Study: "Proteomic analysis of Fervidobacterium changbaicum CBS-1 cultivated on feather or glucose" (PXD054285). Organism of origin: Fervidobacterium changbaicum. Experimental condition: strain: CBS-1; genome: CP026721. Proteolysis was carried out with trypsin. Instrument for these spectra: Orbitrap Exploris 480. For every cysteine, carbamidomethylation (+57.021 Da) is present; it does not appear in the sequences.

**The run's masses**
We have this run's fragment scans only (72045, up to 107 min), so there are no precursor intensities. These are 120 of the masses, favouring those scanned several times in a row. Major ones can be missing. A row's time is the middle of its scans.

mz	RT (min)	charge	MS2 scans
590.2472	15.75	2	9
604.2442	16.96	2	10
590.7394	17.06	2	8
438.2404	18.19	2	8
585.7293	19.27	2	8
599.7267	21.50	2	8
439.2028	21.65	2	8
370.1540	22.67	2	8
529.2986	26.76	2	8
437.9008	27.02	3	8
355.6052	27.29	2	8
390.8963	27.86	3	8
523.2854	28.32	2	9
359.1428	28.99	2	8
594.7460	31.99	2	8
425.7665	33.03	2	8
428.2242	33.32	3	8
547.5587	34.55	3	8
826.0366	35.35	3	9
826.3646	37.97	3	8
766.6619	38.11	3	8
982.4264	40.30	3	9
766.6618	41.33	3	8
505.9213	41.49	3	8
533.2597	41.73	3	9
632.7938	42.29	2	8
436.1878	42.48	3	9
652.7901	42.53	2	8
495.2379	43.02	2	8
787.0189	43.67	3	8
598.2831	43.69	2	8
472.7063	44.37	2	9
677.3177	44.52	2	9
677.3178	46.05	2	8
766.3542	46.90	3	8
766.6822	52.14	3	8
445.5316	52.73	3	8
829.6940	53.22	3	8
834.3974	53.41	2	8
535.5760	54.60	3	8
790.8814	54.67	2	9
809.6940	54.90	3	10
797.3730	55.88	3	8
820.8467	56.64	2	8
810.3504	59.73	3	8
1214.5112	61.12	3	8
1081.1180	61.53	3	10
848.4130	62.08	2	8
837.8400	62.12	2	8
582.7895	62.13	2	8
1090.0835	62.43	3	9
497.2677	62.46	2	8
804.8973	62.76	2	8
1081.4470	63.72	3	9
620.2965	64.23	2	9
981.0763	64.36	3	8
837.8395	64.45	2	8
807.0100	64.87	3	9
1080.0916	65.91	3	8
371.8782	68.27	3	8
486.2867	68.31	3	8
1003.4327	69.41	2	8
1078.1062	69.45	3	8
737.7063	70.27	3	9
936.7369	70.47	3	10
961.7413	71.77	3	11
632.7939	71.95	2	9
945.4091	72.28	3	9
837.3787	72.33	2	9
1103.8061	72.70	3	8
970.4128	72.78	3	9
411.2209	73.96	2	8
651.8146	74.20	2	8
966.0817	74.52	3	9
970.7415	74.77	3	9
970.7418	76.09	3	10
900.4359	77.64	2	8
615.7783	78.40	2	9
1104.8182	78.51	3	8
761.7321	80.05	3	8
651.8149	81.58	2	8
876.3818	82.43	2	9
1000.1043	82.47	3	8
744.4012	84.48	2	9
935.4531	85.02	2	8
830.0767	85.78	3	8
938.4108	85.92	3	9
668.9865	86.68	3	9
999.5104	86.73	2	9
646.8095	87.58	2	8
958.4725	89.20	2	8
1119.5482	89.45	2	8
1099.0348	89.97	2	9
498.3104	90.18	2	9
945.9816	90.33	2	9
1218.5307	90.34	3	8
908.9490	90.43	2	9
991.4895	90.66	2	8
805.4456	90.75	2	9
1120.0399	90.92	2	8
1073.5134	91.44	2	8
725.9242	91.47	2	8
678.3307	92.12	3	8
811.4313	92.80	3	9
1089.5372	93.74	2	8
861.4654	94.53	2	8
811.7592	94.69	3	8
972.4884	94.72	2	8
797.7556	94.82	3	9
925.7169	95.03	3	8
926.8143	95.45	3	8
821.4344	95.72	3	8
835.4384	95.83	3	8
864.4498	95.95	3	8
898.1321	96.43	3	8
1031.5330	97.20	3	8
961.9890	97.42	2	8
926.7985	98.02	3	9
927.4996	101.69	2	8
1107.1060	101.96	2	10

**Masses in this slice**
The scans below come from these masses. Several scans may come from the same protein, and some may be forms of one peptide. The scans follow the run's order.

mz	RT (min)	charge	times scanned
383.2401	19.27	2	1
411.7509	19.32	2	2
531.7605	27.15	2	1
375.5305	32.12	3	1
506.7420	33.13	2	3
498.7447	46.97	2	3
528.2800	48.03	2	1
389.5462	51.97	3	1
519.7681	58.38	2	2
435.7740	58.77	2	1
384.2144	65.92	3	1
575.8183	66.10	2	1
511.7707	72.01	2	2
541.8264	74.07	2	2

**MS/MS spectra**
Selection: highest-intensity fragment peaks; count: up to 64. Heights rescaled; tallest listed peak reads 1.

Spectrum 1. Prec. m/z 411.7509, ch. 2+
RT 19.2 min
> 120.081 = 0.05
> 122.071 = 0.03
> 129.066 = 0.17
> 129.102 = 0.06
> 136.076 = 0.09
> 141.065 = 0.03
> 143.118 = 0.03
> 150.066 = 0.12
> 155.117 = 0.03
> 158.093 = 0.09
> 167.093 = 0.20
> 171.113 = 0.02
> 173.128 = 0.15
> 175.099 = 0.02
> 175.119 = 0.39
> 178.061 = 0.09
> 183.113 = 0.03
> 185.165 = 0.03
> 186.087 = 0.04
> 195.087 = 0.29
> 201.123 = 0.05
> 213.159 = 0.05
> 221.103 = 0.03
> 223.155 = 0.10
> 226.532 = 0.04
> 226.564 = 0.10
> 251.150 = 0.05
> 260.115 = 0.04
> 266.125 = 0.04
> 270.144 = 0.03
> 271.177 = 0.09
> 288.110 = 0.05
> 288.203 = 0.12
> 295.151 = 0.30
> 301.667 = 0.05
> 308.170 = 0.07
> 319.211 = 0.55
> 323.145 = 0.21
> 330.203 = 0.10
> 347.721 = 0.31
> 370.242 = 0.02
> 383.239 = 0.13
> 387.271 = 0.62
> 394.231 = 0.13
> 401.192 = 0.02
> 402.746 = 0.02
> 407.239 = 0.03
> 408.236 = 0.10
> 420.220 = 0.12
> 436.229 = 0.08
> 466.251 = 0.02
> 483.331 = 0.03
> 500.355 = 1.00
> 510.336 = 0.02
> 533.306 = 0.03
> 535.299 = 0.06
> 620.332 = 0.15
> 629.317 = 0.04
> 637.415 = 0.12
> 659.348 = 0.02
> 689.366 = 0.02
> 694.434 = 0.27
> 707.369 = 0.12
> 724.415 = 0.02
Suggested sequence: GAGHIVLR, probability 99%
Ions assigned:
> 120.081 = 0.05 = ?
> 122.071 = 0.03 = ?
> 129.066 = 0.17 = b2+
> 129.102 = 0.06 = ?
> 136.076 = 0.09 = ?
> 141.065 = 0.03 = ?
> 143.118 = 0.03 = ?
> 150.066 = 0.12 = ?
> 155.117 = 0.03 = ?
> 158.093 = 0.09 = a3+
> 167.093 = 0.20 = int(GH-CO)
> 171.113 = 0.02 = ?
> 173.128 = 0.15 = ?
> 175.099 = 0.02 = ?
> 175.119 = 0.39 = y1+
> 178.061 = 0.09 = ?
> 183.113 = 0.03 = ?
> 185.165 = 0.03 = int(IV-CO)
> 186.087 = 0.04 = b3+
> 195.087 = 0.29 = int(GH)
> 201.123 = 0.05 = ?
> 213.159 = 0.05 = int(IV)
> 221.103 = 0.03 = ?
> 223.155 = 0.10 = int(HI-CO)
> 226.532 = 0.04 = ?
> 226.564 = 0.10 = ?
> 251.150 = 0.05 = int(HI)
> 260.115 = 0.04 = ?
> 266.125 = 0.04 = int(AGH)
> 270.144 = 0.03 = ?
> 271.177 = 0.09 = y2-NH3+
> 288.110 = 0.05 = ?
> 288.203 = 0.12 = y2+
> 295.151 = 0.30 = a4+
> 301.667 = 0.05 = ?
> 308.170 = 0.07 = int(GHI)
> 319.211 = 0.55 = y5++
> 323.145 = 0.21 = b4+
> 330.203 = 0.10 = ?
> 347.721 = 0.31 = y6++
> 370.242 = 0.02 = y3-NH3+
> 383.239 = 0.13 = y7++
> 387.271 = 0.62 = y3+
> 394.231 = 0.13 = ?
> 401.192 = 0.02 = ?
> 402.746 = 0.02 = precursor-H2O++
> 407.239 = 0.03 = int(GHIV)
> 408.236 = 0.10 = a5+
> 420.220 = 0.12 = ?
> 436.229 = 0.08 = b5+
> 466.251 = 0.02 = ?
> 483.331 = 0.03 = y4-NH3+
> 500.355 = 1.00 = y4+
> 510.336 = 0.02 = ?
> 533.306 = 0.03 = ?
> 535.299 = 0.06 = b6+
> 620.332 = 0.15 = ?
> 629.317 = 0.04 = ?
> 637.415 = 0.12 = y5+
> 659.348 = 0.02 = ?
> 689.366 = 0.02 = ?
> 694.434 = 0.27 = y6+
> 707.369 = 0.12 = ?
> 724.415 = 0.02 = ?
Probable second peptide in the scan: LSSITSGR/2 at m/z 410.73, with 201.123 is b2+ | 420.220 is y4+ | 533.306 is y5+ | 620.332 is y6+ | 707.369 is y7+

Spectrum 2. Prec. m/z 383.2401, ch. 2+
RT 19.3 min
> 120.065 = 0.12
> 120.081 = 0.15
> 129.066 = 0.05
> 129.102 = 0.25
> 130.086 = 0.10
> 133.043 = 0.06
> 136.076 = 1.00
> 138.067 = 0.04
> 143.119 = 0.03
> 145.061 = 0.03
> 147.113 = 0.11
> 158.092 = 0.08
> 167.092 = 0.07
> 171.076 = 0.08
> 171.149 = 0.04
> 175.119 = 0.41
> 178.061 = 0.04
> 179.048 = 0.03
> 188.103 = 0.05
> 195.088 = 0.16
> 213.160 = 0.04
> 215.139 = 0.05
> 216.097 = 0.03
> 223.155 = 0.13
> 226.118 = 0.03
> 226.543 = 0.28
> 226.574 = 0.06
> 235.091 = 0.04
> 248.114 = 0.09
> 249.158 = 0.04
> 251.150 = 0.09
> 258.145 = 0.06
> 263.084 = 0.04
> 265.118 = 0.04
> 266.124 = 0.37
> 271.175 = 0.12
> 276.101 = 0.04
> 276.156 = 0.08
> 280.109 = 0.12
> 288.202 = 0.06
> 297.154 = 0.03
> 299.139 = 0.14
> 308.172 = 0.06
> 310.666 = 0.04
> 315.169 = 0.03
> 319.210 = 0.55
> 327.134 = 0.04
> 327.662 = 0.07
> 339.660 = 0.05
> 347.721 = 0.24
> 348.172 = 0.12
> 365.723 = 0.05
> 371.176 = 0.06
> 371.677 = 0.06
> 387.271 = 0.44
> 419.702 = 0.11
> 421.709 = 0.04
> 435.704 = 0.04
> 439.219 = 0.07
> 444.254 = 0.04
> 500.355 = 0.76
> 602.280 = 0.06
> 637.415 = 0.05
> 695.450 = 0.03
Against scan 1, this peptide measures about 57.02 Da lighter. Shared peaks include scan 1's y1+, y2+, y3+, y4+, y5+, y5++ and y6++. Shifted by that mass: that scan's b3+ to 129.066 (b2+ here), b4+ to 266.124 (b3+ here).
Suggested sequence: AGHIVLR, probability 99%
Ions assigned:
> 120.065 = 0.12 = ?
> 120.081 = 0.15 = ?
> 129.066 = 0.05 = b2+
> 129.102 = 0.25 = ?
> 130.086 = 0.10 = ?
> 133.043 = 0.06 = ?
> 136.076 = 1.00 = ?
> 138.067 = 0.04 = ?
> 143.119 = 0.03 = ?
> 145.061 = 0.03 = ?
> 147.113 = 0.11 = ?
> 158.092 = 0.08 = y1-NH3+
> 167.092 = 0.07 = int(GH-CO)
> 171.076 = 0.08 = ?
> 171.149 = 0.04 = ?
> 175.119 = 0.41 = y1+
> 178.061 = 0.04 = ?
> 179.048 = 0.03 = ?
> 188.103 = 0.05 = ?
> 195.088 = 0.16 = int(GH)
> 213.160 = 0.04 = int(IV)
> 215.139 = 0.05 = ?
> 216.097 = 0.03 = ?
> 223.155 = 0.13 = int(HI-CO)
> 226.118 = 0.03 = ?
> 226.543 = 0.28 = ?
> 226.574 = 0.06 = ?
> 235.091 = 0.04 = ?
> 248.114 = 0.09 = b3-H2O+
> 249.158 = 0.04 = ?
> 251.150 = 0.09 = int(HI)
> 258.145 = 0.06 = ?
> 263.084 = 0.04 = ?
> 265.118 = 0.04 = ?
> 266.124 = 0.37 = b3+
> 271.175 = 0.12 = y2-NH3+
> 276.101 = 0.04 = ?
> 276.156 = 0.08 = ?
> 280.109 = 0.12 = ?
> 288.202 = 0.06 = y2+
> 297.154 = 0.03 = ?
> 299.139 = 0.14 = ?
> 308.172 = 0.06 = int(GHI)
> 310.666 = 0.04 = ?
> 315.169 = 0.03 = ?
> 319.210 = 0.55 = y5++
> 327.134 = 0.04 = ?
> 327.662 = 0.07 = ?
> 339.660 = 0.05 = ?
> 347.721 = 0.24 = y6++
> 348.172 = 0.12 = ?
> 365.723 = 0.05 = ?
> 371.176 = 0.06 = ?
> 371.677 = 0.06 = ?
> 387.271 = 0.44 = y3+
> 419.702 = 0.11 = ?
> 421.709 = 0.04 = ?
> 435.704 = 0.04 = ?
> 439.219 = 0.07 = ?
> 444.254 = 0.04 = ?
> 500.355 = 0.76 = y4+
> 602.280 = 0.06 = ?
> 637.415 = 0.05 = y5+
> 695.450 = 0.03 = ?

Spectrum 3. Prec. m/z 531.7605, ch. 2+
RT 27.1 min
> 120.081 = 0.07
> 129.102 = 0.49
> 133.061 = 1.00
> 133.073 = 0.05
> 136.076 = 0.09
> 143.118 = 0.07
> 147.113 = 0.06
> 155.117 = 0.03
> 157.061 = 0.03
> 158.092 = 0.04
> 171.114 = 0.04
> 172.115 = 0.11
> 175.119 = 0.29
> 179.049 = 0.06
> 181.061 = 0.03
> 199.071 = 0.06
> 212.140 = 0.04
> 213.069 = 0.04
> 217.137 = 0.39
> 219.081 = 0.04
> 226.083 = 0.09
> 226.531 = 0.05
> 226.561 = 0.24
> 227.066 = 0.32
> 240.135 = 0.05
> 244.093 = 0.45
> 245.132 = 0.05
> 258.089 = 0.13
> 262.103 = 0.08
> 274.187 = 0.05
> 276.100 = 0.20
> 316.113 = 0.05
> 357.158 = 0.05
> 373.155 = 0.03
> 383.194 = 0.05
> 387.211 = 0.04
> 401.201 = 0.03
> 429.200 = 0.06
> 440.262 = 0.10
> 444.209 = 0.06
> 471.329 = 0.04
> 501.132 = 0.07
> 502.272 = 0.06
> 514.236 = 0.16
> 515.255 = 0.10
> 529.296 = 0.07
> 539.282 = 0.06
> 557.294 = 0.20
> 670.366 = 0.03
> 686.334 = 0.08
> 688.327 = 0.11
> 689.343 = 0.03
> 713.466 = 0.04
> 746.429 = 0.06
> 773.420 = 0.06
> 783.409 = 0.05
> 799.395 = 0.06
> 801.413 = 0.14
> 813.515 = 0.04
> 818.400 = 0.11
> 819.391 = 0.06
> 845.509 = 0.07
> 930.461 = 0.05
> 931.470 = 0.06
Suggested sequence: unknown

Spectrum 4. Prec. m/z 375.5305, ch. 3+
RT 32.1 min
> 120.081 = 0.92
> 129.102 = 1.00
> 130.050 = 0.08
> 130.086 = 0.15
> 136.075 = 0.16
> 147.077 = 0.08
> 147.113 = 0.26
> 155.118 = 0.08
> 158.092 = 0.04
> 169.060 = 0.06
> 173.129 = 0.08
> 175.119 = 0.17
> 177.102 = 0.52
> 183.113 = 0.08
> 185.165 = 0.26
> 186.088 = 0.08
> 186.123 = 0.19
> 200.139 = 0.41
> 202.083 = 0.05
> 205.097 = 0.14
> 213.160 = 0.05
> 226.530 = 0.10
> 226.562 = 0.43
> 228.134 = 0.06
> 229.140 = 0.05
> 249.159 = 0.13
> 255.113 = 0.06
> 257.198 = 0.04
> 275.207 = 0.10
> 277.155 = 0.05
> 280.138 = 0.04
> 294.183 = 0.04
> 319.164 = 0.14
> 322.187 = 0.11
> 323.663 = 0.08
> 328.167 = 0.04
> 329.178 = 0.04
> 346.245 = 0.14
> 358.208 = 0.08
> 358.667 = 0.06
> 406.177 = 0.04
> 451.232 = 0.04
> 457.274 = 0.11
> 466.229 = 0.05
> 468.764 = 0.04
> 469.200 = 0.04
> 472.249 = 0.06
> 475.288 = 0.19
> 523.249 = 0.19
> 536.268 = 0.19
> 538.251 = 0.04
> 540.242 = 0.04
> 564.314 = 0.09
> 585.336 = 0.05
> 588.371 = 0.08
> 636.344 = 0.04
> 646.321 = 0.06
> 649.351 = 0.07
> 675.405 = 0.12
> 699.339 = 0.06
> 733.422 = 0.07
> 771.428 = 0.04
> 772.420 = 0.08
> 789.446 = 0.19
Suggested sequence: MGFNSLEAKK, probability 99%
Ions assigned:
> 120.081 = 0.92 = imm. F
> 129.102 = 1.00 = y1-H2O+
> 130.050 = 0.08 = ?
> 130.086 = 0.15 = y1-NH3+
> 136.075 = 0.16 = ?
> 147.077 = 0.08 = ?
> 147.113 = 0.26 = y1+
> 155.118 = 0.08 = ?
> 158.092 = 0.04 = ?
> 169.060 = 0.06 = ?
> 173.129 = 0.08 = ?
> 175.119 = 0.17 = ?
> 177.102 = 0.52 = ?
> 183.113 = 0.08 = ?
> 185.165 = 0.26 = ?
> 186.088 = 0.08 = ?
> 186.123 = 0.19 = ?
> 200.139 = 0.41 = ?
> 202.083 = 0.05 = ?
> 205.097 = 0.14 = ?
> 213.160 = 0.05 = ?
> 226.530 = 0.10 = ?
> 226.562 = 0.43 = ?
> 228.134 = 0.06 = ?
> 229.140 = 0.05 = y4-H2O++
> 249.159 = 0.13 = ?
> 255.113 = 0.06 = ?
> 257.198 = 0.04 = y2-H2O+
> 275.207 = 0.10 = y2+
> 277.155 = 0.05 = ?
> 280.138 = 0.04 = ?
> 294.183 = 0.04 = ?
> 319.164 = 0.14 = ?
> 322.187 = 0.11 = ?
> 323.663 = 0.08 = ?
> 328.167 = 0.04 = ?
> 329.178 = 0.04 = ?
> 346.245 = 0.14 = y3+
> 358.208 = 0.08 = ?
> 358.667 = 0.06 = ?
> 406.177 = 0.04 = ?
> 451.232 = 0.04 = ?
> 457.274 = 0.11 = y4-H2O+
> 466.229 = 0.05 = ?
> 468.764 = 0.04 = y8++
> 469.200 = 0.04 = ?
> 472.249 = 0.06 = ?
> 475.288 = 0.19 = y4+
> 523.249 = 0.19 = ?
> 536.268 = 0.19 = ?
> 538.251 = 0.04 = ?
> 540.242 = 0.04 = ?
> 564.314 = 0.09 = ?
> 585.336 = 0.05 = ?
> 588.371 = 0.08 = y5+
> 636.344 = 0.04 = ?
> 646.321 = 0.06 = ?
> 649.351 = 0.07 = ?
> 675.405 = 0.12 = y6+
> 699.339 = 0.06 = ?
> 733.422 = 0.07 = ?
> 771.428 = 0.04 = y7-H2O+
> 772.420 = 0.08 = y7-NH3+
> 789.446 = 0.19 = y7+

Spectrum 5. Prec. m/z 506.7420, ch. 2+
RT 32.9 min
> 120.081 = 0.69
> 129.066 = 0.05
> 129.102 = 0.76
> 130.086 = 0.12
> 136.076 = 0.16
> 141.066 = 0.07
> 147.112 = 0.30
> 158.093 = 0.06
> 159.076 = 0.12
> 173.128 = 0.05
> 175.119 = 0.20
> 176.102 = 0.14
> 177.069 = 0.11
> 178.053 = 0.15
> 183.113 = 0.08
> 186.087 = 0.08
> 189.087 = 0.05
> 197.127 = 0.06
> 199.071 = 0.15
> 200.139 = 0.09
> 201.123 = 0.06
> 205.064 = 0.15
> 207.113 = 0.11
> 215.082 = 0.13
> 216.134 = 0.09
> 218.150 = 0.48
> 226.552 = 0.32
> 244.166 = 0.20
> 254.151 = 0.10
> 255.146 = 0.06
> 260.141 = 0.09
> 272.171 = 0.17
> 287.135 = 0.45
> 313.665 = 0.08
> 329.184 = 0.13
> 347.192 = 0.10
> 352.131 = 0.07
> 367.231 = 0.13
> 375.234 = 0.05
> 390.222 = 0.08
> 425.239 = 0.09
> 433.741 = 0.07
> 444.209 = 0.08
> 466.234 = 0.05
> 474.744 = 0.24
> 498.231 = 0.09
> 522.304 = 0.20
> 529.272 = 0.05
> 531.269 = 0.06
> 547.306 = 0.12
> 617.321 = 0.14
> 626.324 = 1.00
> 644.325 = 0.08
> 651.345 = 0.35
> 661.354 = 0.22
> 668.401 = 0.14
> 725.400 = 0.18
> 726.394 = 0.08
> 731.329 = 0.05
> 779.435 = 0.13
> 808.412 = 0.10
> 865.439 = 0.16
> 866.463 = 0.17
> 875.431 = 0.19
Suggested sequence: M[+15.9949]GFNSLEAK, probability 99%
Ions assigned:
> 120.081 = 0.69 = imm. F
> 129.066 = 0.05 = ?
> 129.102 = 0.76 = y1-H2O+
> 130.086 = 0.12 = y1-NH3+
> 136.076 = 0.16 = ?
> 141.066 = 0.07 = b2-CH4SO+
> 147.112 = 0.30 = y1+
> 158.093 = 0.06 = ?
> 159.076 = 0.12 = ?
> 173.128 = 0.05 = ?
> 175.119 = 0.20 = ?
> 176.102 = 0.14 = ?
> 177.069 = 0.11 = a2+
> 178.053 = 0.15 = ?
> 183.113 = 0.08 = ?
> 186.087 = 0.08 = ?
> 189.087 = 0.05 = ?
> 197.127 = 0.06 = ?
> 199.071 = 0.15 = ?
> 200.139 = 0.09 = y2-H2O+
> 201.123 = 0.06 = y2-NH3+
> 205.064 = 0.15 = b2+
> 207.113 = 0.11 = ?
> 215.082 = 0.13 = ?
> 216.134 = 0.09 = ?
> 218.150 = 0.48 = y2+
> 226.552 = 0.32 = ?
> 244.166 = 0.20 = ?
> 254.151 = 0.10 = ?
> 255.146 = 0.06 = ?
> 260.141 = 0.09 = ?
> 272.171 = 0.17 = ?
> 287.135 = 0.45 = ?
> 313.665 = 0.08 = ?
> 329.184 = 0.13 = y3-H2O+
> 347.192 = 0.10 = y3+
> 352.131 = 0.07 = b3+
> 367.231 = 0.13 = ?
> 375.234 = 0.05 = ?
> 390.222 = 0.08 = ?
> 425.239 = 0.09 = ?
> 433.741 = 0.07 = ?
> 444.209 = 0.08 = int(NSLE)
> 466.234 = 0.05 = ?
> 474.744 = 0.24 = precursor-CH4SO++
> 498.231 = 0.09 = precursor-NH3++
> 522.304 = 0.20 = ?
> 529.272 = 0.05 = ?
> 531.269 = 0.06 = ?
> 547.306 = 0.12 = y5+
> 617.321 = 0.14 = ?
> 626.324 = 1.00 = ?
> 644.325 = 0.08 = y6-NH3+
> 651.345 = 0.35 = ?
> 661.354 = 0.22 = y6+
> 668.401 = 0.14 = ?
> 725.400 = 0.18 = ?
> 726.394 = 0.08 = ?
> 731.329 = 0.05 = b7-CH4SO+
> 779.435 = 0.13 = ?
> 808.412 = 0.10 = y7+
> 865.439 = 0.16 = y8+
> 866.463 = 0.17 = ?
> 875.431 = 0.19 = ?

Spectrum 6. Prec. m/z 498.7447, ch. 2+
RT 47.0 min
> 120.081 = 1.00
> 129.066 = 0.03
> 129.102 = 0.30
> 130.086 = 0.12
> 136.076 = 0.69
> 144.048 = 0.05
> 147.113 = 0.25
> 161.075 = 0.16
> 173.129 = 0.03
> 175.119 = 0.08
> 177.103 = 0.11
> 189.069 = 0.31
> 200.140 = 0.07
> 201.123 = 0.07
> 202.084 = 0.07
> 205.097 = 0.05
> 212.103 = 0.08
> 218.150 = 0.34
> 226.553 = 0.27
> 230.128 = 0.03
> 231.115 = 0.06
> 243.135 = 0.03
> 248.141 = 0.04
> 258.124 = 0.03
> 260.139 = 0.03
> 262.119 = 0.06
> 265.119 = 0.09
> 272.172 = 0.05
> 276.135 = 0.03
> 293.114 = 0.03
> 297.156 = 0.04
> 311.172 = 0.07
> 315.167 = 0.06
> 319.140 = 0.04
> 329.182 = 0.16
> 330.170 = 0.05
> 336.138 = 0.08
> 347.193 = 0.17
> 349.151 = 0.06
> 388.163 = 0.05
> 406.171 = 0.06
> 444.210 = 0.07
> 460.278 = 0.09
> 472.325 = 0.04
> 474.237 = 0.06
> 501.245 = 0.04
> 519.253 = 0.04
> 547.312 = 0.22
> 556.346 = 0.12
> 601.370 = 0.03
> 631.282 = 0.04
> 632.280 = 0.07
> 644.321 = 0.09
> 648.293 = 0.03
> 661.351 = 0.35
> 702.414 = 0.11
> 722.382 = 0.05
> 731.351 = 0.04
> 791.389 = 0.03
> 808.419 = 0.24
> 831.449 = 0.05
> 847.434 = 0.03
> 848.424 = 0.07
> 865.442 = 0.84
Compared with scan 5, the neutral mass is about 15.99 Da lighter. Recurring here: that scan's y1+, y2+, y3+, y5+, y6+, y7+ and y8+. Moved by the same mass: that scan's b2+ to 189.069, b3+ to 336.138.
Suggested sequence: MGFNSLEAK, probability 99%
Ions assigned:
> 120.081 = 1.00 = imm. F
> 129.066 = 0.03 = ?
> 129.102 = 0.30 = y1-H2O+
> 130.086 = 0.12 = y1-NH3+
> 136.076 = 0.69 = ?
> 144.048 = 0.05 = ?
> 147.113 = 0.25 = y1+
> 161.075 = 0.16 = a2+
> 173.129 = 0.03 = ?
> 175.119 = 0.08 = ?
> 177.103 = 0.11 = int(GF-CO)
> 189.069 = 0.31 = b2+
> 200.140 = 0.07 = y2-H2O+
> 201.123 = 0.07 = y2-NH3+
> 202.084 = 0.07 = int(NS)
> 205.097 = 0.05 = int(GF)
> 212.103 = 0.08 = ?
> 218.150 = 0.34 = y2+
> 226.553 = 0.27 = ?
> 230.128 = 0.03 = ?
> 231.115 = 0.06 = ?
> 243.135 = 0.03 = int(LE)
> 248.141 = 0.04 = ?
> 258.124 = 0.03 = ?
> 260.139 = 0.03 = ?
> 262.119 = 0.06 = int(FN)
> 265.119 = 0.09 = ?
> 272.172 = 0.05 = ?
> 276.135 = 0.03 = ?
> 293.114 = 0.03 = ?
> 297.156 = 0.04 = int(NSL-H2O)
> 311.172 = 0.07 = ?
> 315.167 = 0.06 = int(NSL)
> 319.140 = 0.04 = int(GFN)
> 329.182 = 0.16 = y3-H2O+
> 330.170 = 0.05 = y3-NH3+
> 336.138 = 0.08 = b3+
> 347.193 = 0.17 = y3+
> 349.151 = 0.06 = int(FNS)
> 388.163 = 0.05 = ?
> 406.171 = 0.06 = int(GFNS)
> 444.210 = 0.07 = int(NSLE)
> 460.278 = 0.09 = y4+
> 472.325 = 0.04 = ?
> 474.237 = 0.06 = ?
> 501.245 = 0.04 = ?
> 519.253 = 0.04 = ?
> 547.312 = 0.22 = y5+
> 556.346 = 0.12 = ?
> 601.370 = 0.03 = ?
> 631.282 = 0.04 = ?
> 632.280 = 0.07 = ?
> 644.321 = 0.09 = y6-NH3+
> 648.293 = 0.03 = ?
> 661.351 = 0.35 = y6+
> 702.414 = 0.11 = ?
> 722.382 = 0.05 = ?
> 731.351 = 0.04 = ?
> 791.389 = 0.03 = y7-NH3+
> 808.419 = 0.24 = y7+
> 831.449 = 0.05 = ?
> 847.434 = 0.03 = y8-H2O+
> 848.424 = 0.07 = ?
> 865.442 = 0.84 = y8+

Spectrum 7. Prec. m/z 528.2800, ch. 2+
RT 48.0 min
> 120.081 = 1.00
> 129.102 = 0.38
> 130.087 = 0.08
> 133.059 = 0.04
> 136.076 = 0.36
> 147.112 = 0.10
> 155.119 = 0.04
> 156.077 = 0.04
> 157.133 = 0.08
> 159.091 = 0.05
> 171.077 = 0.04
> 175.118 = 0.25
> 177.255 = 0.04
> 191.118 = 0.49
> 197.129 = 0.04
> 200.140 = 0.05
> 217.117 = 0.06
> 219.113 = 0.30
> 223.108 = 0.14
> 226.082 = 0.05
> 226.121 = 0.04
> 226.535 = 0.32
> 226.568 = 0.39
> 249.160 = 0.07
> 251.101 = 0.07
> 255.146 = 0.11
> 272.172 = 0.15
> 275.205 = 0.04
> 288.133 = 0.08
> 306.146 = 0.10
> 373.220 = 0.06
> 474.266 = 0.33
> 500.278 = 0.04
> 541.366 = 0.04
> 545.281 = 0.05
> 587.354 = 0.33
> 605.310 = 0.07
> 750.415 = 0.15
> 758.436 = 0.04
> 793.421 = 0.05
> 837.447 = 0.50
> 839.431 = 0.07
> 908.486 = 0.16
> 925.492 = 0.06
Suggested sequence: FASYITTPR, probability 99%
Ions assigned:
> 120.081 = 1.00 = imm. F
> 129.102 = 0.38 = ?
> 130.087 = 0.08 = ?
> 133.059 = 0.04 = ?
> 136.076 = 0.36 = imm. Y
> 147.112 = 0.10 = ?
> 155.119 = 0.04 = ?
> 156.077 = 0.04 = ?
> 157.133 = 0.08 = ?
> 159.091 = 0.05 = ?
> 171.077 = 0.04 = ?
> 175.118 = 0.25 = y1+
> 177.255 = 0.04 = ?
> 191.118 = 0.49 = a2+
> 197.129 = 0.04 = ?
> 200.140 = 0.05 = ?
> 217.117 = 0.06 = ?
> 219.113 = 0.30 = b2+
> 223.108 = 0.14 = int(SY-CO)
> 226.082 = 0.05 = ?
> 226.121 = 0.04 = ?
> 226.535 = 0.32 = ?
> 226.568 = 0.39 = ?
> 249.160 = 0.07 = ?
> 251.101 = 0.07 = int(SY)
> 255.146 = 0.11 = y2-NH3+
> 272.172 = 0.15 = y2+
> 275.205 = 0.04 = ?
> 288.133 = 0.08 = b3-H2O+
> 306.146 = 0.10 = b3+
> 373.220 = 0.06 = y3+
> 474.266 = 0.33 = y4+
> 500.278 = 0.04 = ?
> 541.366 = 0.04 = ?
> 545.281 = 0.05 = ?
> 587.354 = 0.33 = y5+
> 605.310 = 0.07 = ?
> 750.415 = 0.15 = y6+
> 758.436 = 0.04 = ?
> 793.421 = 0.05 = ?
> 837.447 = 0.50 = y7+
> 839.431 = 0.07 = ?
> 908.486 = 0.16 = y8+
> 925.492 = 0.06 = ?

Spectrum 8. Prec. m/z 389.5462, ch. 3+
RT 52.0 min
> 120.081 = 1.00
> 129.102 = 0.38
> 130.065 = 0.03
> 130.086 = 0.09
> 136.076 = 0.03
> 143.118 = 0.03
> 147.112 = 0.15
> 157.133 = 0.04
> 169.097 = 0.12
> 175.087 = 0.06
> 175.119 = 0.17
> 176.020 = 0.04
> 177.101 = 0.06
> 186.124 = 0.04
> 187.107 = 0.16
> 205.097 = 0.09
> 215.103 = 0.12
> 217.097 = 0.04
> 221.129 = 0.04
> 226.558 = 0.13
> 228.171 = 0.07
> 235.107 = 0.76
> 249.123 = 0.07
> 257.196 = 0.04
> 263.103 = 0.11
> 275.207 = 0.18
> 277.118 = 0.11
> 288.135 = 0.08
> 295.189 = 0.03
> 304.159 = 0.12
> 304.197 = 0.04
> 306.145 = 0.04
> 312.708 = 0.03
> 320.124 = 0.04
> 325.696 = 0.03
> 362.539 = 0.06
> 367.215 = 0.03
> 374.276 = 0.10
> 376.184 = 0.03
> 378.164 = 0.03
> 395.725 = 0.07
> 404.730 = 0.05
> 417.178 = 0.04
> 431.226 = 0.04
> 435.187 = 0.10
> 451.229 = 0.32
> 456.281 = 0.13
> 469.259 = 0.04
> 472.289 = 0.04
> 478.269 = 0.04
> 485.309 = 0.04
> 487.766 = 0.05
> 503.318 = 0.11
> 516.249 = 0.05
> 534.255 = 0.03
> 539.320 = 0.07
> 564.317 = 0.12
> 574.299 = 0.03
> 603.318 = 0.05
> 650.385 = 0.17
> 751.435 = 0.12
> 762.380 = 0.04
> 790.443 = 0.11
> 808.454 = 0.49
Suggested sequence: KLVDM[+15.9949]IFER, probability 99%
Ions assigned:
> 120.081 = 1.00 = imm. F
> 129.102 = 0.38 = ?
> 130.065 = 0.03 = ?
> 130.086 = 0.09 = ?
> 136.076 = 0.03 = ?
> 143.118 = 0.03 = ?
> 147.112 = 0.15 = ?
> 157.133 = 0.04 = ?
> 169.097 = 0.12 = ?
> 175.087 = 0.06 = ?
> 175.119 = 0.17 = y1+
> 176.020 = 0.04 = ?
> 177.101 = 0.06 = ?
> 186.124 = 0.04 = ?
> 187.107 = 0.16 = ?
> 205.097 = 0.09 = ?
> 215.103 = 0.12 = ?
> 217.097 = 0.04 = ?
> 221.129 = 0.04 = ?
> 226.558 = 0.13 = ?
> 228.171 = 0.07 = ?
> 235.107 = 0.76 = ?
> 249.123 = 0.07 = ?
> 257.196 = 0.04 = ?
> 263.103 = 0.11 = ?
> 275.207 = 0.18 = ?
> 277.118 = 0.11 = ?
> 288.135 = 0.08 = ?
> 295.189 = 0.03 = ?
> 304.159 = 0.12 = y2+
> 304.197 = 0.04 = ?
> 306.145 = 0.04 = ?
> 312.708 = 0.03 = ?
> 320.124 = 0.04 = ?
> 325.696 = 0.03 = ?
> 362.539 = 0.06 = ?
> 367.215 = 0.03 = ?
> 374.276 = 0.10 = ?
> 376.184 = 0.03 = ?
> 378.164 = 0.03 = ?
> 395.725 = 0.07 = ?
> 404.730 = 0.05 = ?
> 417.178 = 0.04 = ?
> 431.226 = 0.04 = ?
> 435.187 = 0.10 = ?
> 451.229 = 0.32 = y3+
> 456.281 = 0.13 = b4+
> 469.259 = 0.04 = ?
> 472.289 = 0.04 = ?
> 478.269 = 0.04 = ?
> 485.309 = 0.04 = ?
> 487.766 = 0.05 = ?
> 503.318 = 0.11 = ?
> 516.249 = 0.05 = ?
> 534.255 = 0.03 = ?
> 539.320 = 0.07 = b5-CH4SO+
> 564.317 = 0.12 = y4+
> 574.299 = 0.03 = ?
> 603.318 = 0.05 = b5+
> 650.385 = 0.17 = ?
> 751.435 = 0.12 = ?
> 762.380 = 0.04 = y6-CH4SO+
> 790.443 = 0.11 = ?
> 808.454 = 0.49 = ?

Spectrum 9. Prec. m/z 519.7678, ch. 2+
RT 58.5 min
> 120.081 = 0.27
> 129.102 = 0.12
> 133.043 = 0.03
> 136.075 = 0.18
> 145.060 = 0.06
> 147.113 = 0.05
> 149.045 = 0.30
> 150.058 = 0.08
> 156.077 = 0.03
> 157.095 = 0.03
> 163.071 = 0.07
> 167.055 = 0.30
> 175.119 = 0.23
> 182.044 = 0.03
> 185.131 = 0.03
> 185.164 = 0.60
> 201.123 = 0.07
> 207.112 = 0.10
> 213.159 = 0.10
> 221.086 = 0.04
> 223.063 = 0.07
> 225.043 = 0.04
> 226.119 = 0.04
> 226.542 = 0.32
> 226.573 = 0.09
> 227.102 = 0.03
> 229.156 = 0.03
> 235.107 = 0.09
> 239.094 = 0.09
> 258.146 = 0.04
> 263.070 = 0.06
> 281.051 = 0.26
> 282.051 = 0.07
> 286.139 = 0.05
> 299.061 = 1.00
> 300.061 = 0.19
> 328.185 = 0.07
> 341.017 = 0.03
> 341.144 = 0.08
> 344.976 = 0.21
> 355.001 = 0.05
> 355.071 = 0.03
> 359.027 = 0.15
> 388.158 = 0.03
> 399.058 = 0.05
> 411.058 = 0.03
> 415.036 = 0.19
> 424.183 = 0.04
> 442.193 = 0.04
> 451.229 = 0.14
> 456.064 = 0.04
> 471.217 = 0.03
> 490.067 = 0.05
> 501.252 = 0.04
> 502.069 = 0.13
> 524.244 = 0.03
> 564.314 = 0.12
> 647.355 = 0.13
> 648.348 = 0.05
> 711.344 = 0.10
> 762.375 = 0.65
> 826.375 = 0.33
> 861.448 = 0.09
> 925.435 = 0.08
Relative to scan 8, this peptide measures about 128.10 Da lighter. The peaks in common include that scan's y1+, y3+ and y4+. Moved by the same mass: scan 8's b4+ to 328.185 (b3+ here).
Suggested sequence: LVDM[+15.9949]IFER, probability 99%
Ions assigned:
> 120.081 = 0.27 = imm. F
> 129.102 = 0.12 = ?
> 133.043 = 0.03 = ?
> 136.075 = 0.18 = ?
> 145.060 = 0.06 = ?
> 147.113 = 0.05 = ?
> 149.045 = 0.30 = ?
> 150.058 = 0.08 = ?
> 156.077 = 0.03 = ?
> 157.095 = 0.03 = ?
> 163.071 = 0.07 = ?
> 167.055 = 0.30 = ?
> 175.119 = 0.23 = y1+
> 182.044 = 0.03 = ?
> 185.131 = 0.03 = ?
> 185.164 = 0.60 = a2+
> 201.123 = 0.07 = ?
> 207.112 = 0.10 = ?
> 213.159 = 0.10 = b2+
> 221.086 = 0.04 = ?
> 223.063 = 0.07 = ?
> 225.043 = 0.04 = ?
> 226.119 = 0.04 = ?
> 226.542 = 0.32 = ?
> 226.573 = 0.09 = ?
> 227.102 = 0.03 = ?
> 229.156 = 0.03 = ?
> 235.107 = 0.09 = ?
> 239.094 = 0.09 = ?
> 258.146 = 0.04 = ?
> 263.070 = 0.06 = ?
> 281.051 = 0.26 = ?
> 282.051 = 0.07 = ?
> 286.139 = 0.05 = ?
> 299.061 = 1.00 = ?
> 300.061 = 0.19 = ?
> 328.185 = 0.07 = b3+
> 341.017 = 0.03 = ?
> 341.144 = 0.08 = ?
> 344.976 = 0.21 = ?
> 355.001 = 0.05 = ?
> 355.071 = 0.03 = ?
> 359.027 = 0.15 = ?
> 388.158 = 0.03 = ?
> 399.058 = 0.05 = ?
> 411.058 = 0.03 = ?
> 415.036 = 0.19 = ?
> 424.183 = 0.04 = ?
> 442.193 = 0.04 = ?
> 451.229 = 0.14 = y3+
> 456.064 = 0.04 = ?
> 471.217 = 0.03 = ?
> 490.067 = 0.05 = ?
> 501.252 = 0.04 = ?
> 502.069 = 0.13 = ?
> 524.244 = 0.03 = ?
> 564.314 = 0.12 = y4+
> 647.355 = 0.13 = ?
> 648.348 = 0.05 = ?
> 711.344 = 0.10 = y5+
> 762.375 = 0.65 = y6-CH4SO+
> 826.375 = 0.33 = y6+
> 861.448 = 0.09 = y7-CH4SO+
> 925.435 = 0.08 = y7+

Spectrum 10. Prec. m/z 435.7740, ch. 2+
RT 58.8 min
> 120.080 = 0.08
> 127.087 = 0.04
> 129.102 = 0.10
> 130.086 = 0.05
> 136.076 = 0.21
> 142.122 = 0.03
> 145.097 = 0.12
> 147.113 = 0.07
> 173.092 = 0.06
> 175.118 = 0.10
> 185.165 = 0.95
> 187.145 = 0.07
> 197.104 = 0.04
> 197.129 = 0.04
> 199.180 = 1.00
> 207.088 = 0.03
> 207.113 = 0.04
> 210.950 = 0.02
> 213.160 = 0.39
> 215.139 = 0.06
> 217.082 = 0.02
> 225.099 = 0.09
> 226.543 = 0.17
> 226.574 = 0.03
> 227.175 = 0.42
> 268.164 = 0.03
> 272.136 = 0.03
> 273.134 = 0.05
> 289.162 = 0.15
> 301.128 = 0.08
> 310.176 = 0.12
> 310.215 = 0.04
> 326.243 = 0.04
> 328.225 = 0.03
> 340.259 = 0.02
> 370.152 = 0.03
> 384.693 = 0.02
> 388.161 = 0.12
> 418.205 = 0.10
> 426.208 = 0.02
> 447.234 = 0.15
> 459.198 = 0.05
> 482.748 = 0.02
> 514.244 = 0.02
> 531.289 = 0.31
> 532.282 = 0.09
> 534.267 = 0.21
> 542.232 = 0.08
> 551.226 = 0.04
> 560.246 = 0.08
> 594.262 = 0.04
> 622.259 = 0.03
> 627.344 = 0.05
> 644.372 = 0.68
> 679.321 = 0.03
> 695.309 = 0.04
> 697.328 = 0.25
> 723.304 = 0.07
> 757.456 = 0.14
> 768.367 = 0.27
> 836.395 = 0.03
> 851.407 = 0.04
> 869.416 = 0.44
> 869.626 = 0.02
Suggested sequence: LLLLENR, probability 98%
Ions assigned:
> 120.080 = 0.08 = ?
> 127.087 = 0.04 = ?
> 129.102 = 0.10 = ?
> 130.086 = 0.05 = ?
> 136.076 = 0.21 = ?
> 142.122 = 0.03 = ?
> 145.097 = 0.12 = ?
> 147.113 = 0.07 = ?
> 173.092 = 0.06 = ?
> 175.118 = 0.10 = y1+
> 185.165 = 0.95 = ?
> 187.145 = 0.07 = ?
> 197.104 = 0.04 = ?
> 197.129 = 0.04 = ?
> 199.180 = 1.00 = a2+
> 207.088 = 0.03 = ?
> 207.113 = 0.04 = ?
> 210.950 = 0.02 = ?
> 213.160 = 0.39 = ?
> 215.139 = 0.06 = ?
> 217.082 = 0.02 = ?
> 225.099 = 0.09 = ?
> 226.543 = 0.17 = ?
> 226.574 = 0.03 = ?
> 227.175 = 0.42 = b2+
> 268.164 = 0.03 = ?
> 272.136 = 0.03 = y2-NH3+
> 273.134 = 0.05 = ?
> 289.162 = 0.15 = y2+
> 301.128 = 0.08 = ?
> 310.176 = 0.12 = ?
> 310.215 = 0.04 = ?
> 326.243 = 0.04 = ?
> 328.225 = 0.03 = ?
> 340.259 = 0.02 = b3+
> 370.152 = 0.03 = ?
> 384.693 = 0.02 = ?
> 388.161 = 0.12 = ?
> 418.205 = 0.10 = y3+
> 426.208 = 0.02 = ?
> 447.234 = 0.15 = ?
> 459.198 = 0.05 = ?
> 482.748 = 0.02 = ?
> 514.244 = 0.02 = ?
> 531.289 = 0.31 = y4+
> 532.282 = 0.09 = ?
> 534.267 = 0.21 = ?
> 542.232 = 0.08 = ?
> 551.226 = 0.04 = ?
> 560.246 = 0.08 = ?
> 594.262 = 0.04 = ?
> 622.259 = 0.03 = ?
> 627.344 = 0.05 = y5-NH3+
> 644.372 = 0.68 = y5+
> 679.321 = 0.03 = ?
> 695.309 = 0.04 = ?
> 697.328 = 0.25 = ?
> 723.304 = 0.07 = ?
> 757.456 = 0.14 = y6+
> 768.367 = 0.27 = ?
> 836.395 = 0.03 = ?
> 851.407 = 0.04 = ?
> 869.416 = 0.44 = ?
> 869.626 = 0.02 = ?
Probable second peptide in the scan: LVLLTAYSHYK/3 at m/z 436.58, with 147.113 is y1+ | 213.160 is b2+ | 310.176 is y2+ | 326.243 is b3+ | 447.234 is y3+ | 534.267 is y4+ | 697.328 is y5+ | 768.367 is y6+ | 869.416 is y7+

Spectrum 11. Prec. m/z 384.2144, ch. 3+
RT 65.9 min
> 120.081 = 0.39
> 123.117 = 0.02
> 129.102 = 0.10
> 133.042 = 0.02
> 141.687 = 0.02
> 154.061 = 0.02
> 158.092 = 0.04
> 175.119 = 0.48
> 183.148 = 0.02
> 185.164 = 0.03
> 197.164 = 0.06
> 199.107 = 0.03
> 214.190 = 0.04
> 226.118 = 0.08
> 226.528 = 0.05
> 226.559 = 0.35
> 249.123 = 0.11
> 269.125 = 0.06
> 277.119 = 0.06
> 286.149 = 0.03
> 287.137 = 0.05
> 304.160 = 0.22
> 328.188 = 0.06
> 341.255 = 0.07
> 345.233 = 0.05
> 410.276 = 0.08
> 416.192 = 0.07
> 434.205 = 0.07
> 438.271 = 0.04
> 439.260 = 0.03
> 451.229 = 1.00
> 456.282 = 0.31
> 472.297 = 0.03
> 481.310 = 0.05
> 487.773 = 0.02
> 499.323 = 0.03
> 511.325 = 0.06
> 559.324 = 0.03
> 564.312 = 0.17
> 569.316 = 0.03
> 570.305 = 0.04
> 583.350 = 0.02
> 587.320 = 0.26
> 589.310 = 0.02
Relative to scan 8, this peptide measures about 16.00 Da lighter. The peaks in common include that scan's b4+, y1+, y2+, y3+ and y4+. Shifted by that mass: that scan's b5+ to 587.320.
Suggested sequence: KLVDMIFER, probability 99%
Ions assigned:
> 120.081 = 0.39 = imm. F
> 123.117 = 0.02 = ?
> 129.102 = 0.10 = ?
> 133.042 = 0.02 = ?
> 141.687 = 0.02 = ?
> 154.061 = 0.02 = ?
> 158.092 = 0.04 = y1-NH3+
> 175.119 = 0.48 = y1+
> 183.148 = 0.02 = ?
> 185.164 = 0.03 = ?
> 197.164 = 0.06 = ?
> 199.107 = 0.03 = ?
> 214.190 = 0.04 = a2+
> 226.118 = 0.08 = y3++
> 226.528 = 0.05 = ?
> 226.559 = 0.35 = ?
> 249.123 = 0.11 = int(FE-CO)
> 269.125 = 0.06 = ?
> 277.119 = 0.06 = int(FE)
> 286.149 = 0.03 = y2-H2O+
> 287.137 = 0.05 = y2-NH3+
> 304.160 = 0.22 = y2+
> 328.188 = 0.06 = int(LVD)
> 341.255 = 0.07 = b3+
> 345.233 = 0.05 = ?
> 410.276 = 0.08 = ?
> 416.192 = 0.07 = ?
> 434.205 = 0.07 = y3-NH3+
> 438.271 = 0.04 = b4-H2O+
> 439.260 = 0.03 = ?
> 451.229 = 1.00 = y3+
> 456.282 = 0.31 = b4+
> 472.297 = 0.03 = ?
> 481.310 = 0.05 = ?
> 487.773 = 0.02 = ?
> 499.323 = 0.03 = ?
> 511.325 = 0.06 = ?
> 559.324 = 0.03 = a5+
> 564.312 = 0.17 = y4+
> 569.316 = 0.03 = b5-H2O+
> 570.305 = 0.04 = ?
> 583.350 = 0.02 = ?
> 587.320 = 0.26 = b5+
> 589.310 = 0.02 = ?

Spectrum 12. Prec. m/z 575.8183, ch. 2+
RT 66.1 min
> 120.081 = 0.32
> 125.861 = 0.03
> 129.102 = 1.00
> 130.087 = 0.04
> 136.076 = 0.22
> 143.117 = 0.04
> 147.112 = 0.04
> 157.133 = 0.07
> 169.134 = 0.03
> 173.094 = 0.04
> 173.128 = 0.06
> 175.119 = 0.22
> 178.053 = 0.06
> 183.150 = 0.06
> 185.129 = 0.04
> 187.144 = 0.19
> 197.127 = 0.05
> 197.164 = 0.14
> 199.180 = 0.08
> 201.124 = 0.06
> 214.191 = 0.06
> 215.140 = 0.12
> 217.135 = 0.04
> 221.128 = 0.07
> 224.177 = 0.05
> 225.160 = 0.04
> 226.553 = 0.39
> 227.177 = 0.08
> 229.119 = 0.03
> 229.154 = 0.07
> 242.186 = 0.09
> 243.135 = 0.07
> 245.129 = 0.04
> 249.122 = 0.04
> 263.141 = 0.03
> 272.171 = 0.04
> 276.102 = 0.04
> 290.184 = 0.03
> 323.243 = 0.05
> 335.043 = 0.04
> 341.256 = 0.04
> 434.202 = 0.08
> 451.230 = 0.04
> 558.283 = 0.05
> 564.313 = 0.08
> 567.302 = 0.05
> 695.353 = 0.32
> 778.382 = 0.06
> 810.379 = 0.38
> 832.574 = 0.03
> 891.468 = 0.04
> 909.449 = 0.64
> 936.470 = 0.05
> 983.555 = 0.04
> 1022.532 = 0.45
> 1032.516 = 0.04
The same neutral mass as scan 11, at another charge and at about the same time. Shared peaks include that scan's b3+, y1+, y3+ and y4+.
Suggested sequence: KLVDMIFER, probability 99%
Ions assigned:
> 120.081 = 0.32 = imm. F
> 125.861 = 0.03 = ?
> 129.102 = 1.00 = ?
> 130.087 = 0.04 = ?
> 136.076 = 0.22 = ?
> 143.117 = 0.04 = ?
> 147.112 = 0.04 = ?
> 157.133 = 0.07 = ?
> 169.134 = 0.03 = ?
> 173.094 = 0.04 = ?
> 173.128 = 0.06 = ?
> 175.119 = 0.22 = y1+
> 178.053 = 0.06 = ?
> 183.150 = 0.06 = ?
> 185.129 = 0.04 = ?
> 187.144 = 0.19 = ?
> 197.127 = 0.05 = ?
> 197.164 = 0.14 = ?
> 199.180 = 0.08 = ?
> 201.124 = 0.06 = ?
> 214.191 = 0.06 = a2+
> 215.140 = 0.12 = ?
> 217.135 = 0.04 = int(MI-CO)
> 221.128 = 0.07 = ?
> 224.177 = 0.05 = b2-H2O+
> 225.160 = 0.04 = b2-NH3+
> 226.553 = 0.39 = ?
> 227.177 = 0.08 = ?
> 229.119 = 0.03 = ?
> 229.154 = 0.07 = ?
> 242.186 = 0.09 = b2+
> 243.135 = 0.07 = ?
> 245.129 = 0.04 = int(MI)
> 249.122 = 0.04 = ?
> 263.141 = 0.03 = ?
> 272.171 = 0.04 = ?
> 276.102 = 0.04 = ?
> 290.184 = 0.03 = ?
> 323.243 = 0.05 = b3-H2O+
> 335.043 = 0.04 = ?
> 341.256 = 0.04 = b3+
> 434.202 = 0.08 = y3-NH3+
> 451.230 = 0.04 = y3+
> 558.283 = 0.05 = ?
> 564.313 = 0.08 = y4+
> 567.302 = 0.05 = precursor-NH3++
> 695.353 = 0.32 = y5+
> 778.382 = 0.06 = ?
> 810.379 = 0.38 = y6+
> 832.574 = 0.03 = ?
> 891.468 = 0.04 = ?
> 909.449 = 0.64 = y7+
> 936.470 = 0.05 = ?
> 983.555 = 0.04 = ?
> 1022.532 = 0.45 = y8+
> 1032.516 = 0.04 = ?

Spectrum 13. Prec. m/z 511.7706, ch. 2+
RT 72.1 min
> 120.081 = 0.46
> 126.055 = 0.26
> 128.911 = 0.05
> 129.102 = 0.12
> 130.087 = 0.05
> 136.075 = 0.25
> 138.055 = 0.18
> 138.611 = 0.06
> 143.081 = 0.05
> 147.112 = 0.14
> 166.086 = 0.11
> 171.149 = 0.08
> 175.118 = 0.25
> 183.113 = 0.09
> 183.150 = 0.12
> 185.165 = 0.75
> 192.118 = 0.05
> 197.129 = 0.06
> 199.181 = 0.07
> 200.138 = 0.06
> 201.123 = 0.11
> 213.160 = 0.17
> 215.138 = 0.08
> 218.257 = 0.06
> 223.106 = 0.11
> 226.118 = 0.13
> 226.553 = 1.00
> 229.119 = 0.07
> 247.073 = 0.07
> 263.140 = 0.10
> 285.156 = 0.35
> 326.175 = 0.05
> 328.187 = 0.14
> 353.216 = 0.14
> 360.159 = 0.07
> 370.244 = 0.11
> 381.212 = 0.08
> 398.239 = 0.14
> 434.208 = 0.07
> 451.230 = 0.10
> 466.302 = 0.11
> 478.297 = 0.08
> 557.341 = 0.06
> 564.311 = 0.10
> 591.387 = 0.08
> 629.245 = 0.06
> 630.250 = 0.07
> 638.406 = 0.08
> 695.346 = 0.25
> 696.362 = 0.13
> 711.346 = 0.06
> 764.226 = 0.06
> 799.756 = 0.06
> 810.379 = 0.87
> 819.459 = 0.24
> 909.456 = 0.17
Relative to scan 9, the neutral mass is about 15.99 Da lighter. Recurring here: that scan's b2+, b3+, y1+, y3+ and y4+. Shifted by that mass: that scan's y5+ to 695.346, y6+ to 810.379, y7+ to 909.456.
Suggested sequence: LVDMIFER, probability 99%
Ions assigned:
> 120.081 = 0.46 = imm. F
> 126.055 = 0.26 = ?
> 128.911 = 0.05 = ?
> 129.102 = 0.12 = ?
> 130.087 = 0.05 = ?
> 136.075 = 0.25 = ?
> 138.055 = 0.18 = ?
> 138.611 = 0.06 = ?
> 143.081 = 0.05 = ?
> 147.112 = 0.14 = ?
> 166.086 = 0.11 = ?
> 171.149 = 0.08 = ?
> 175.118 = 0.25 = y1+
> 183.113 = 0.09 = ?
> 183.150 = 0.12 = ?
> 185.165 = 0.75 = a2+
> 192.118 = 0.05 = ?
> 197.129 = 0.06 = ?
> 199.181 = 0.07 = ?
> 200.138 = 0.06 = ?
> 201.123 = 0.11 = ?
> 213.160 = 0.17 = b2+
> 215.138 = 0.08 = ?
> 218.257 = 0.06 = ?
> 223.106 = 0.11 = ?
> 226.118 = 0.13 = ?
> 226.553 = 1.00 = ?
> 229.119 = 0.07 = ?
> 247.073 = 0.07 = ?
> 263.140 = 0.10 = ?
> 285.156 = 0.35 = ?
> 326.175 = 0.05 = ?
> 328.187 = 0.14 = b3+
> 353.216 = 0.14 = ?
> 360.159 = 0.07 = int(DMI)
> 370.244 = 0.11 = ?
> 381.212 = 0.08 = ?
> 398.239 = 0.14 = ?
> 434.208 = 0.07 = y3-NH3+
> 451.230 = 0.10 = y3+
> 466.302 = 0.11 = ?
> 478.297 = 0.08 = ?
> 557.341 = 0.06 = ?
> 564.311 = 0.10 = y4+
> 591.387 = 0.08 = ?
> 629.245 = 0.06 = ?
> 630.250 = 0.07 = ?
> 638.406 = 0.08 = ?
> 695.346 = 0.25 = y5+
> 696.362 = 0.13 = ?
> 711.346 = 0.06 = ?
> 764.226 = 0.06 = ?
> 799.756 = 0.06 = ?
> 810.379 = 0.87 = y6+
> 819.459 = 0.24 = ?
> 909.456 = 0.17 = y7+

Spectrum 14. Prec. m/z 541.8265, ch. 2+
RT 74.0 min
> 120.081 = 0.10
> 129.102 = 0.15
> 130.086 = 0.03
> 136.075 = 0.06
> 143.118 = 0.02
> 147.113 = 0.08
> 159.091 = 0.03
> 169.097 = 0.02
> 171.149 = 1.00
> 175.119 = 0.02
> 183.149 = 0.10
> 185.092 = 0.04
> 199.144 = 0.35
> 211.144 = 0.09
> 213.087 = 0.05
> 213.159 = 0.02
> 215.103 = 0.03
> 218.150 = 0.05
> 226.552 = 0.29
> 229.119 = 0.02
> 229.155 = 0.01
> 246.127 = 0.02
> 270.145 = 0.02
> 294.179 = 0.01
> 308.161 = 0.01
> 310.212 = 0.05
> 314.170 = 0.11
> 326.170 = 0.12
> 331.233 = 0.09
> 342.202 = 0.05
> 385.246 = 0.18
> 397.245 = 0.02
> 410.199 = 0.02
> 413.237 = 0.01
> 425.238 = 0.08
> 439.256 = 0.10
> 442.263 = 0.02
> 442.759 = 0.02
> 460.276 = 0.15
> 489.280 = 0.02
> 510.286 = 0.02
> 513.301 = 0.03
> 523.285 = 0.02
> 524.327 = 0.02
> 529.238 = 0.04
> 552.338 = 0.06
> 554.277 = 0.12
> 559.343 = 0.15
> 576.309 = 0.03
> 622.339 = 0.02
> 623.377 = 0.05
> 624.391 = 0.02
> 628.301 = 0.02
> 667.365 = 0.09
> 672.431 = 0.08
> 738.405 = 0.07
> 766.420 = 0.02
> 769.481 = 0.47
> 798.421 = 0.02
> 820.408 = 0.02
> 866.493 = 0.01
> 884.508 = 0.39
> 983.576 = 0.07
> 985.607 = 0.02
Suggested sequence: VVDPLVELAK, probability 99%
Ions assigned:
> 120.081 = 0.10 = ?
> 129.102 = 0.15 = y1-H2O+
> 130.086 = 0.03 = y1-NH3+
> 136.075 = 0.06 = ?
> 143.118 = 0.02 = ?
> 147.113 = 0.08 = y1+
> 159.091 = 0.03 = ?
> 169.097 = 0.02 = ?
> 171.149 = 1.00 = a2+
> 175.119 = 0.02 = ?
> 183.149 = 0.10 = int(PL-CO)
> 185.092 = 0.04 = int(DP-CO)
> 199.144 = 0.35 = b2+
> 211.144 = 0.09 = int(PL)
> 213.087 = 0.05 = int(DP)
> 213.159 = 0.02 = int(LV)
> 215.103 = 0.03 = int(VD)
> 218.150 = 0.05 = y2+
> 226.552 = 0.29 = ?
> 229.119 = 0.02 = int(VE)
> 229.155 = 0.01 = ?
> 246.127 = 0.02 = ?
> 270.145 = 0.02 = ?
> 294.179 = 0.01 = ?
> 308.161 = 0.01 = ?
> 310.212 = 0.05 = int(PLV)
> 314.170 = 0.11 = b3+
> 326.170 = 0.12 = int(DPL)
> 331.233 = 0.09 = y3+
> 342.202 = 0.05 = int(LVE)
> 385.246 = 0.18 = y7++
> 397.245 = 0.02 = ?
> 410.199 = 0.02 = ?
> 413.237 = 0.01 = int(VELA)
> 425.238 = 0.08 = int(VDPL)
> 439.256 = 0.10 = int(PLVE)
> 442.263 = 0.02 = y4-H2O+
> 442.759 = 0.02 = y8++
> 460.276 = 0.15 = y4+
> 489.280 = 0.02 = ?
> 510.286 = 0.02 = ?
> 513.301 = 0.03 = ?
> 523.285 = 0.02 = ?
> 524.327 = 0.02 = ?
> 529.238 = 0.04 = ?
> 552.338 = 0.06 = int(PLVEL)
> 554.277 = 0.12 = ?
> 559.343 = 0.15 = y5+
> 576.309 = 0.03 = ?
> 622.339 = 0.02 = ?
> 623.377 = 0.05 = b6+
> 624.391 = 0.02 = ?
> 628.301 = 0.02 = ?
> 667.365 = 0.09 = ?
> 672.431 = 0.08 = y6+
> 738.405 = 0.07 = ?
> 766.420 = 0.02 = ?
> 769.481 = 0.47 = y7+
> 798.421 = 0.02 = ?
> 820.408 = 0.02 = ?
> 866.493 = 0.01 = y8-H2O+
> 884.508 = 0.39 = y8+
> 983.576 = 0.07 = y9+
> 985.607 = 0.02 = ?

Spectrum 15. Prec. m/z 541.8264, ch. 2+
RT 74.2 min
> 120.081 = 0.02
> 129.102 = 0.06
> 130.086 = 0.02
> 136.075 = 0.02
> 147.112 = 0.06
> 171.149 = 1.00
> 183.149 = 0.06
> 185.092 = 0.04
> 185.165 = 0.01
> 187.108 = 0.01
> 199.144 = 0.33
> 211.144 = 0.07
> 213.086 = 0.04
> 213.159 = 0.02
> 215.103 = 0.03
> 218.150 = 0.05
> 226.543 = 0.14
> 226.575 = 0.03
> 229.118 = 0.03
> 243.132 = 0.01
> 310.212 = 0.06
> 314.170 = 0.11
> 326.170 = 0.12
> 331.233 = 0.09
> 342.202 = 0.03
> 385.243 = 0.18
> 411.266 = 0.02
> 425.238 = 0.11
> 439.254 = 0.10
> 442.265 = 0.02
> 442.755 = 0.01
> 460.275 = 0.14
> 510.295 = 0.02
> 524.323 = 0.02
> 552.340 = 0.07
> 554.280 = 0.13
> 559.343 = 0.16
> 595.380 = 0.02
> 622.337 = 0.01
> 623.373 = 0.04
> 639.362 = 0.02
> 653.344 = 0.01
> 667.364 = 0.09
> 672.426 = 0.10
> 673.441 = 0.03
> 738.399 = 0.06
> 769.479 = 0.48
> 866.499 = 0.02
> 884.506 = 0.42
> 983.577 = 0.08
The same precursor as scan 14 and at about the same time. Shared peaks include scan 14's y4+, y5+, y6+, y7+, y7++, y8+, y8++ and y9+.
Suggested sequence: VVDPLVELAK, probability 99%
Ions assigned:
> 120.081 = 0.02 = ?
> 129.102 = 0.06 = y1-H2O+
> 130.086 = 0.02 = y1-NH3+
> 136.075 = 0.02 = ?
> 147.112 = 0.06 = y1+
> 171.149 = 1.00 = a2+
> 183.149 = 0.06 = int(PL-CO)
> 185.092 = 0.04 = int(DP-CO)
> 185.165 = 0.01 = int(LV-CO)
> 187.108 = 0.01 = int(VD-CO)
> 199.144 = 0.33 = b2+
> 211.144 = 0.07 = int(PL)
> 213.086 = 0.04 = int(DP)
> 213.159 = 0.02 = int(LV)
> 215.103 = 0.03 = int(VD)
> 218.150 = 0.05 = y2+
> 226.543 = 0.14 = ?
> 226.575 = 0.03 = ?
> 229.118 = 0.03 = int(VE)
> 243.132 = 0.01 = int(EL)
> 310.212 = 0.06 = int(PLV)
> 314.170 = 0.11 = b3+
> 326.170 = 0.12 = int(DPL)
> 331.233 = 0.09 = y3+
> 342.202 = 0.03 = int(LVE)
> 385.243 = 0.18 = y7++
> 411.266 = 0.02 = ?
> 425.238 = 0.11 = int(VDPL)
> 439.254 = 0.10 = int(PLVE)
> 442.265 = 0.02 = y4-H2O+
> 442.755 = 0.01 = y8++
> 460.275 = 0.14 = y4+
> 510.295 = 0.02 = ?
> 524.323 = 0.02 = ?
> 552.340 = 0.07 = int(PLVEL)
> 554.280 = 0.13 = ?
> 559.343 = 0.16 = y5+
> 595.380 = 0.02 = a6+
> 622.337 = 0.01 = ?
> 623.373 = 0.04 = b6+
> 639.362 = 0.02 = ?
> 653.344 = 0.01 = ?
> 667.364 = 0.09 = ?
> 672.426 = 0.10 = y6+
> 673.441 = 0.03 = ?
> 738.399 = 0.06 = ?
> 769.479 = 0.48 = y7+
> 866.499 = 0.02 = y8-H2O+
> 884.506 = 0.42 = y8+
> 983.577 = 0.08 = y9+

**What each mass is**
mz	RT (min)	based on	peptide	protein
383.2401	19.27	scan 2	AGHIVLR	Ornithine aminomutase (A0ABX5QTW5)
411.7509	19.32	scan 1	GAGHIVLR	Ornithine aminomutase (A0ABX5QTW5)
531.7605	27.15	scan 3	unassigned	-
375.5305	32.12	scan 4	MGFNSLEAKK	Ornithine aminomutase (A0ABX5QTW5)
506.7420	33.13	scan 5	M[+15.9949]GFNSLEAK	Ornithine aminomutase (A0ABX5QTW5)
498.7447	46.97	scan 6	MGFNSLEAK	Ornithine aminomutase (A0ABX5QTW5)
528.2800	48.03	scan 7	FASYITTPR	ABC transporter permease (A0ABX5QQF1)
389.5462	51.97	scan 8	KLVDM[+15.9949]IFER	Ornithine aminomutase (A0ABX5QTW5)
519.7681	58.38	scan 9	LVDM[+15.9949]IFER	Ornithine aminomutase (A0ABX5QTW5)
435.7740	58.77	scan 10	LLLLENR	ABC transporter permease (A0ABX5QQF1)
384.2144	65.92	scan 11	KLVDMIFER	Ornithine aminomutase (A0ABX5QTW5)
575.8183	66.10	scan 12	KLVDMIFER	Ornithine aminomutase (A0ABX5QTW5)
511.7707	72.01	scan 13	LVDMIFER	Ornithine aminomutase (A0ABX5QTW5)
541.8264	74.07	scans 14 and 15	VVDPLVELAK	Ornithine aminomutase (A0ABX5QTW5)

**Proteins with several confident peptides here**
- Scans 1, 2, 4, 5, 6, 8, 9, 11, 12, 13, 14 and 15: 7 peptides of Ornithine aminomutase (CBS1_07525, A0ABX5QTW5). These scans cover residues 34-43, 58-75 and 81-88 of its 123 residues.
- Scans 7 and 10: 2 peptides of ABC transporter permease (CBS1_02235, A0ABX5QQF1). These scans cover residues 277-285 and 327-333 of its 333 residues.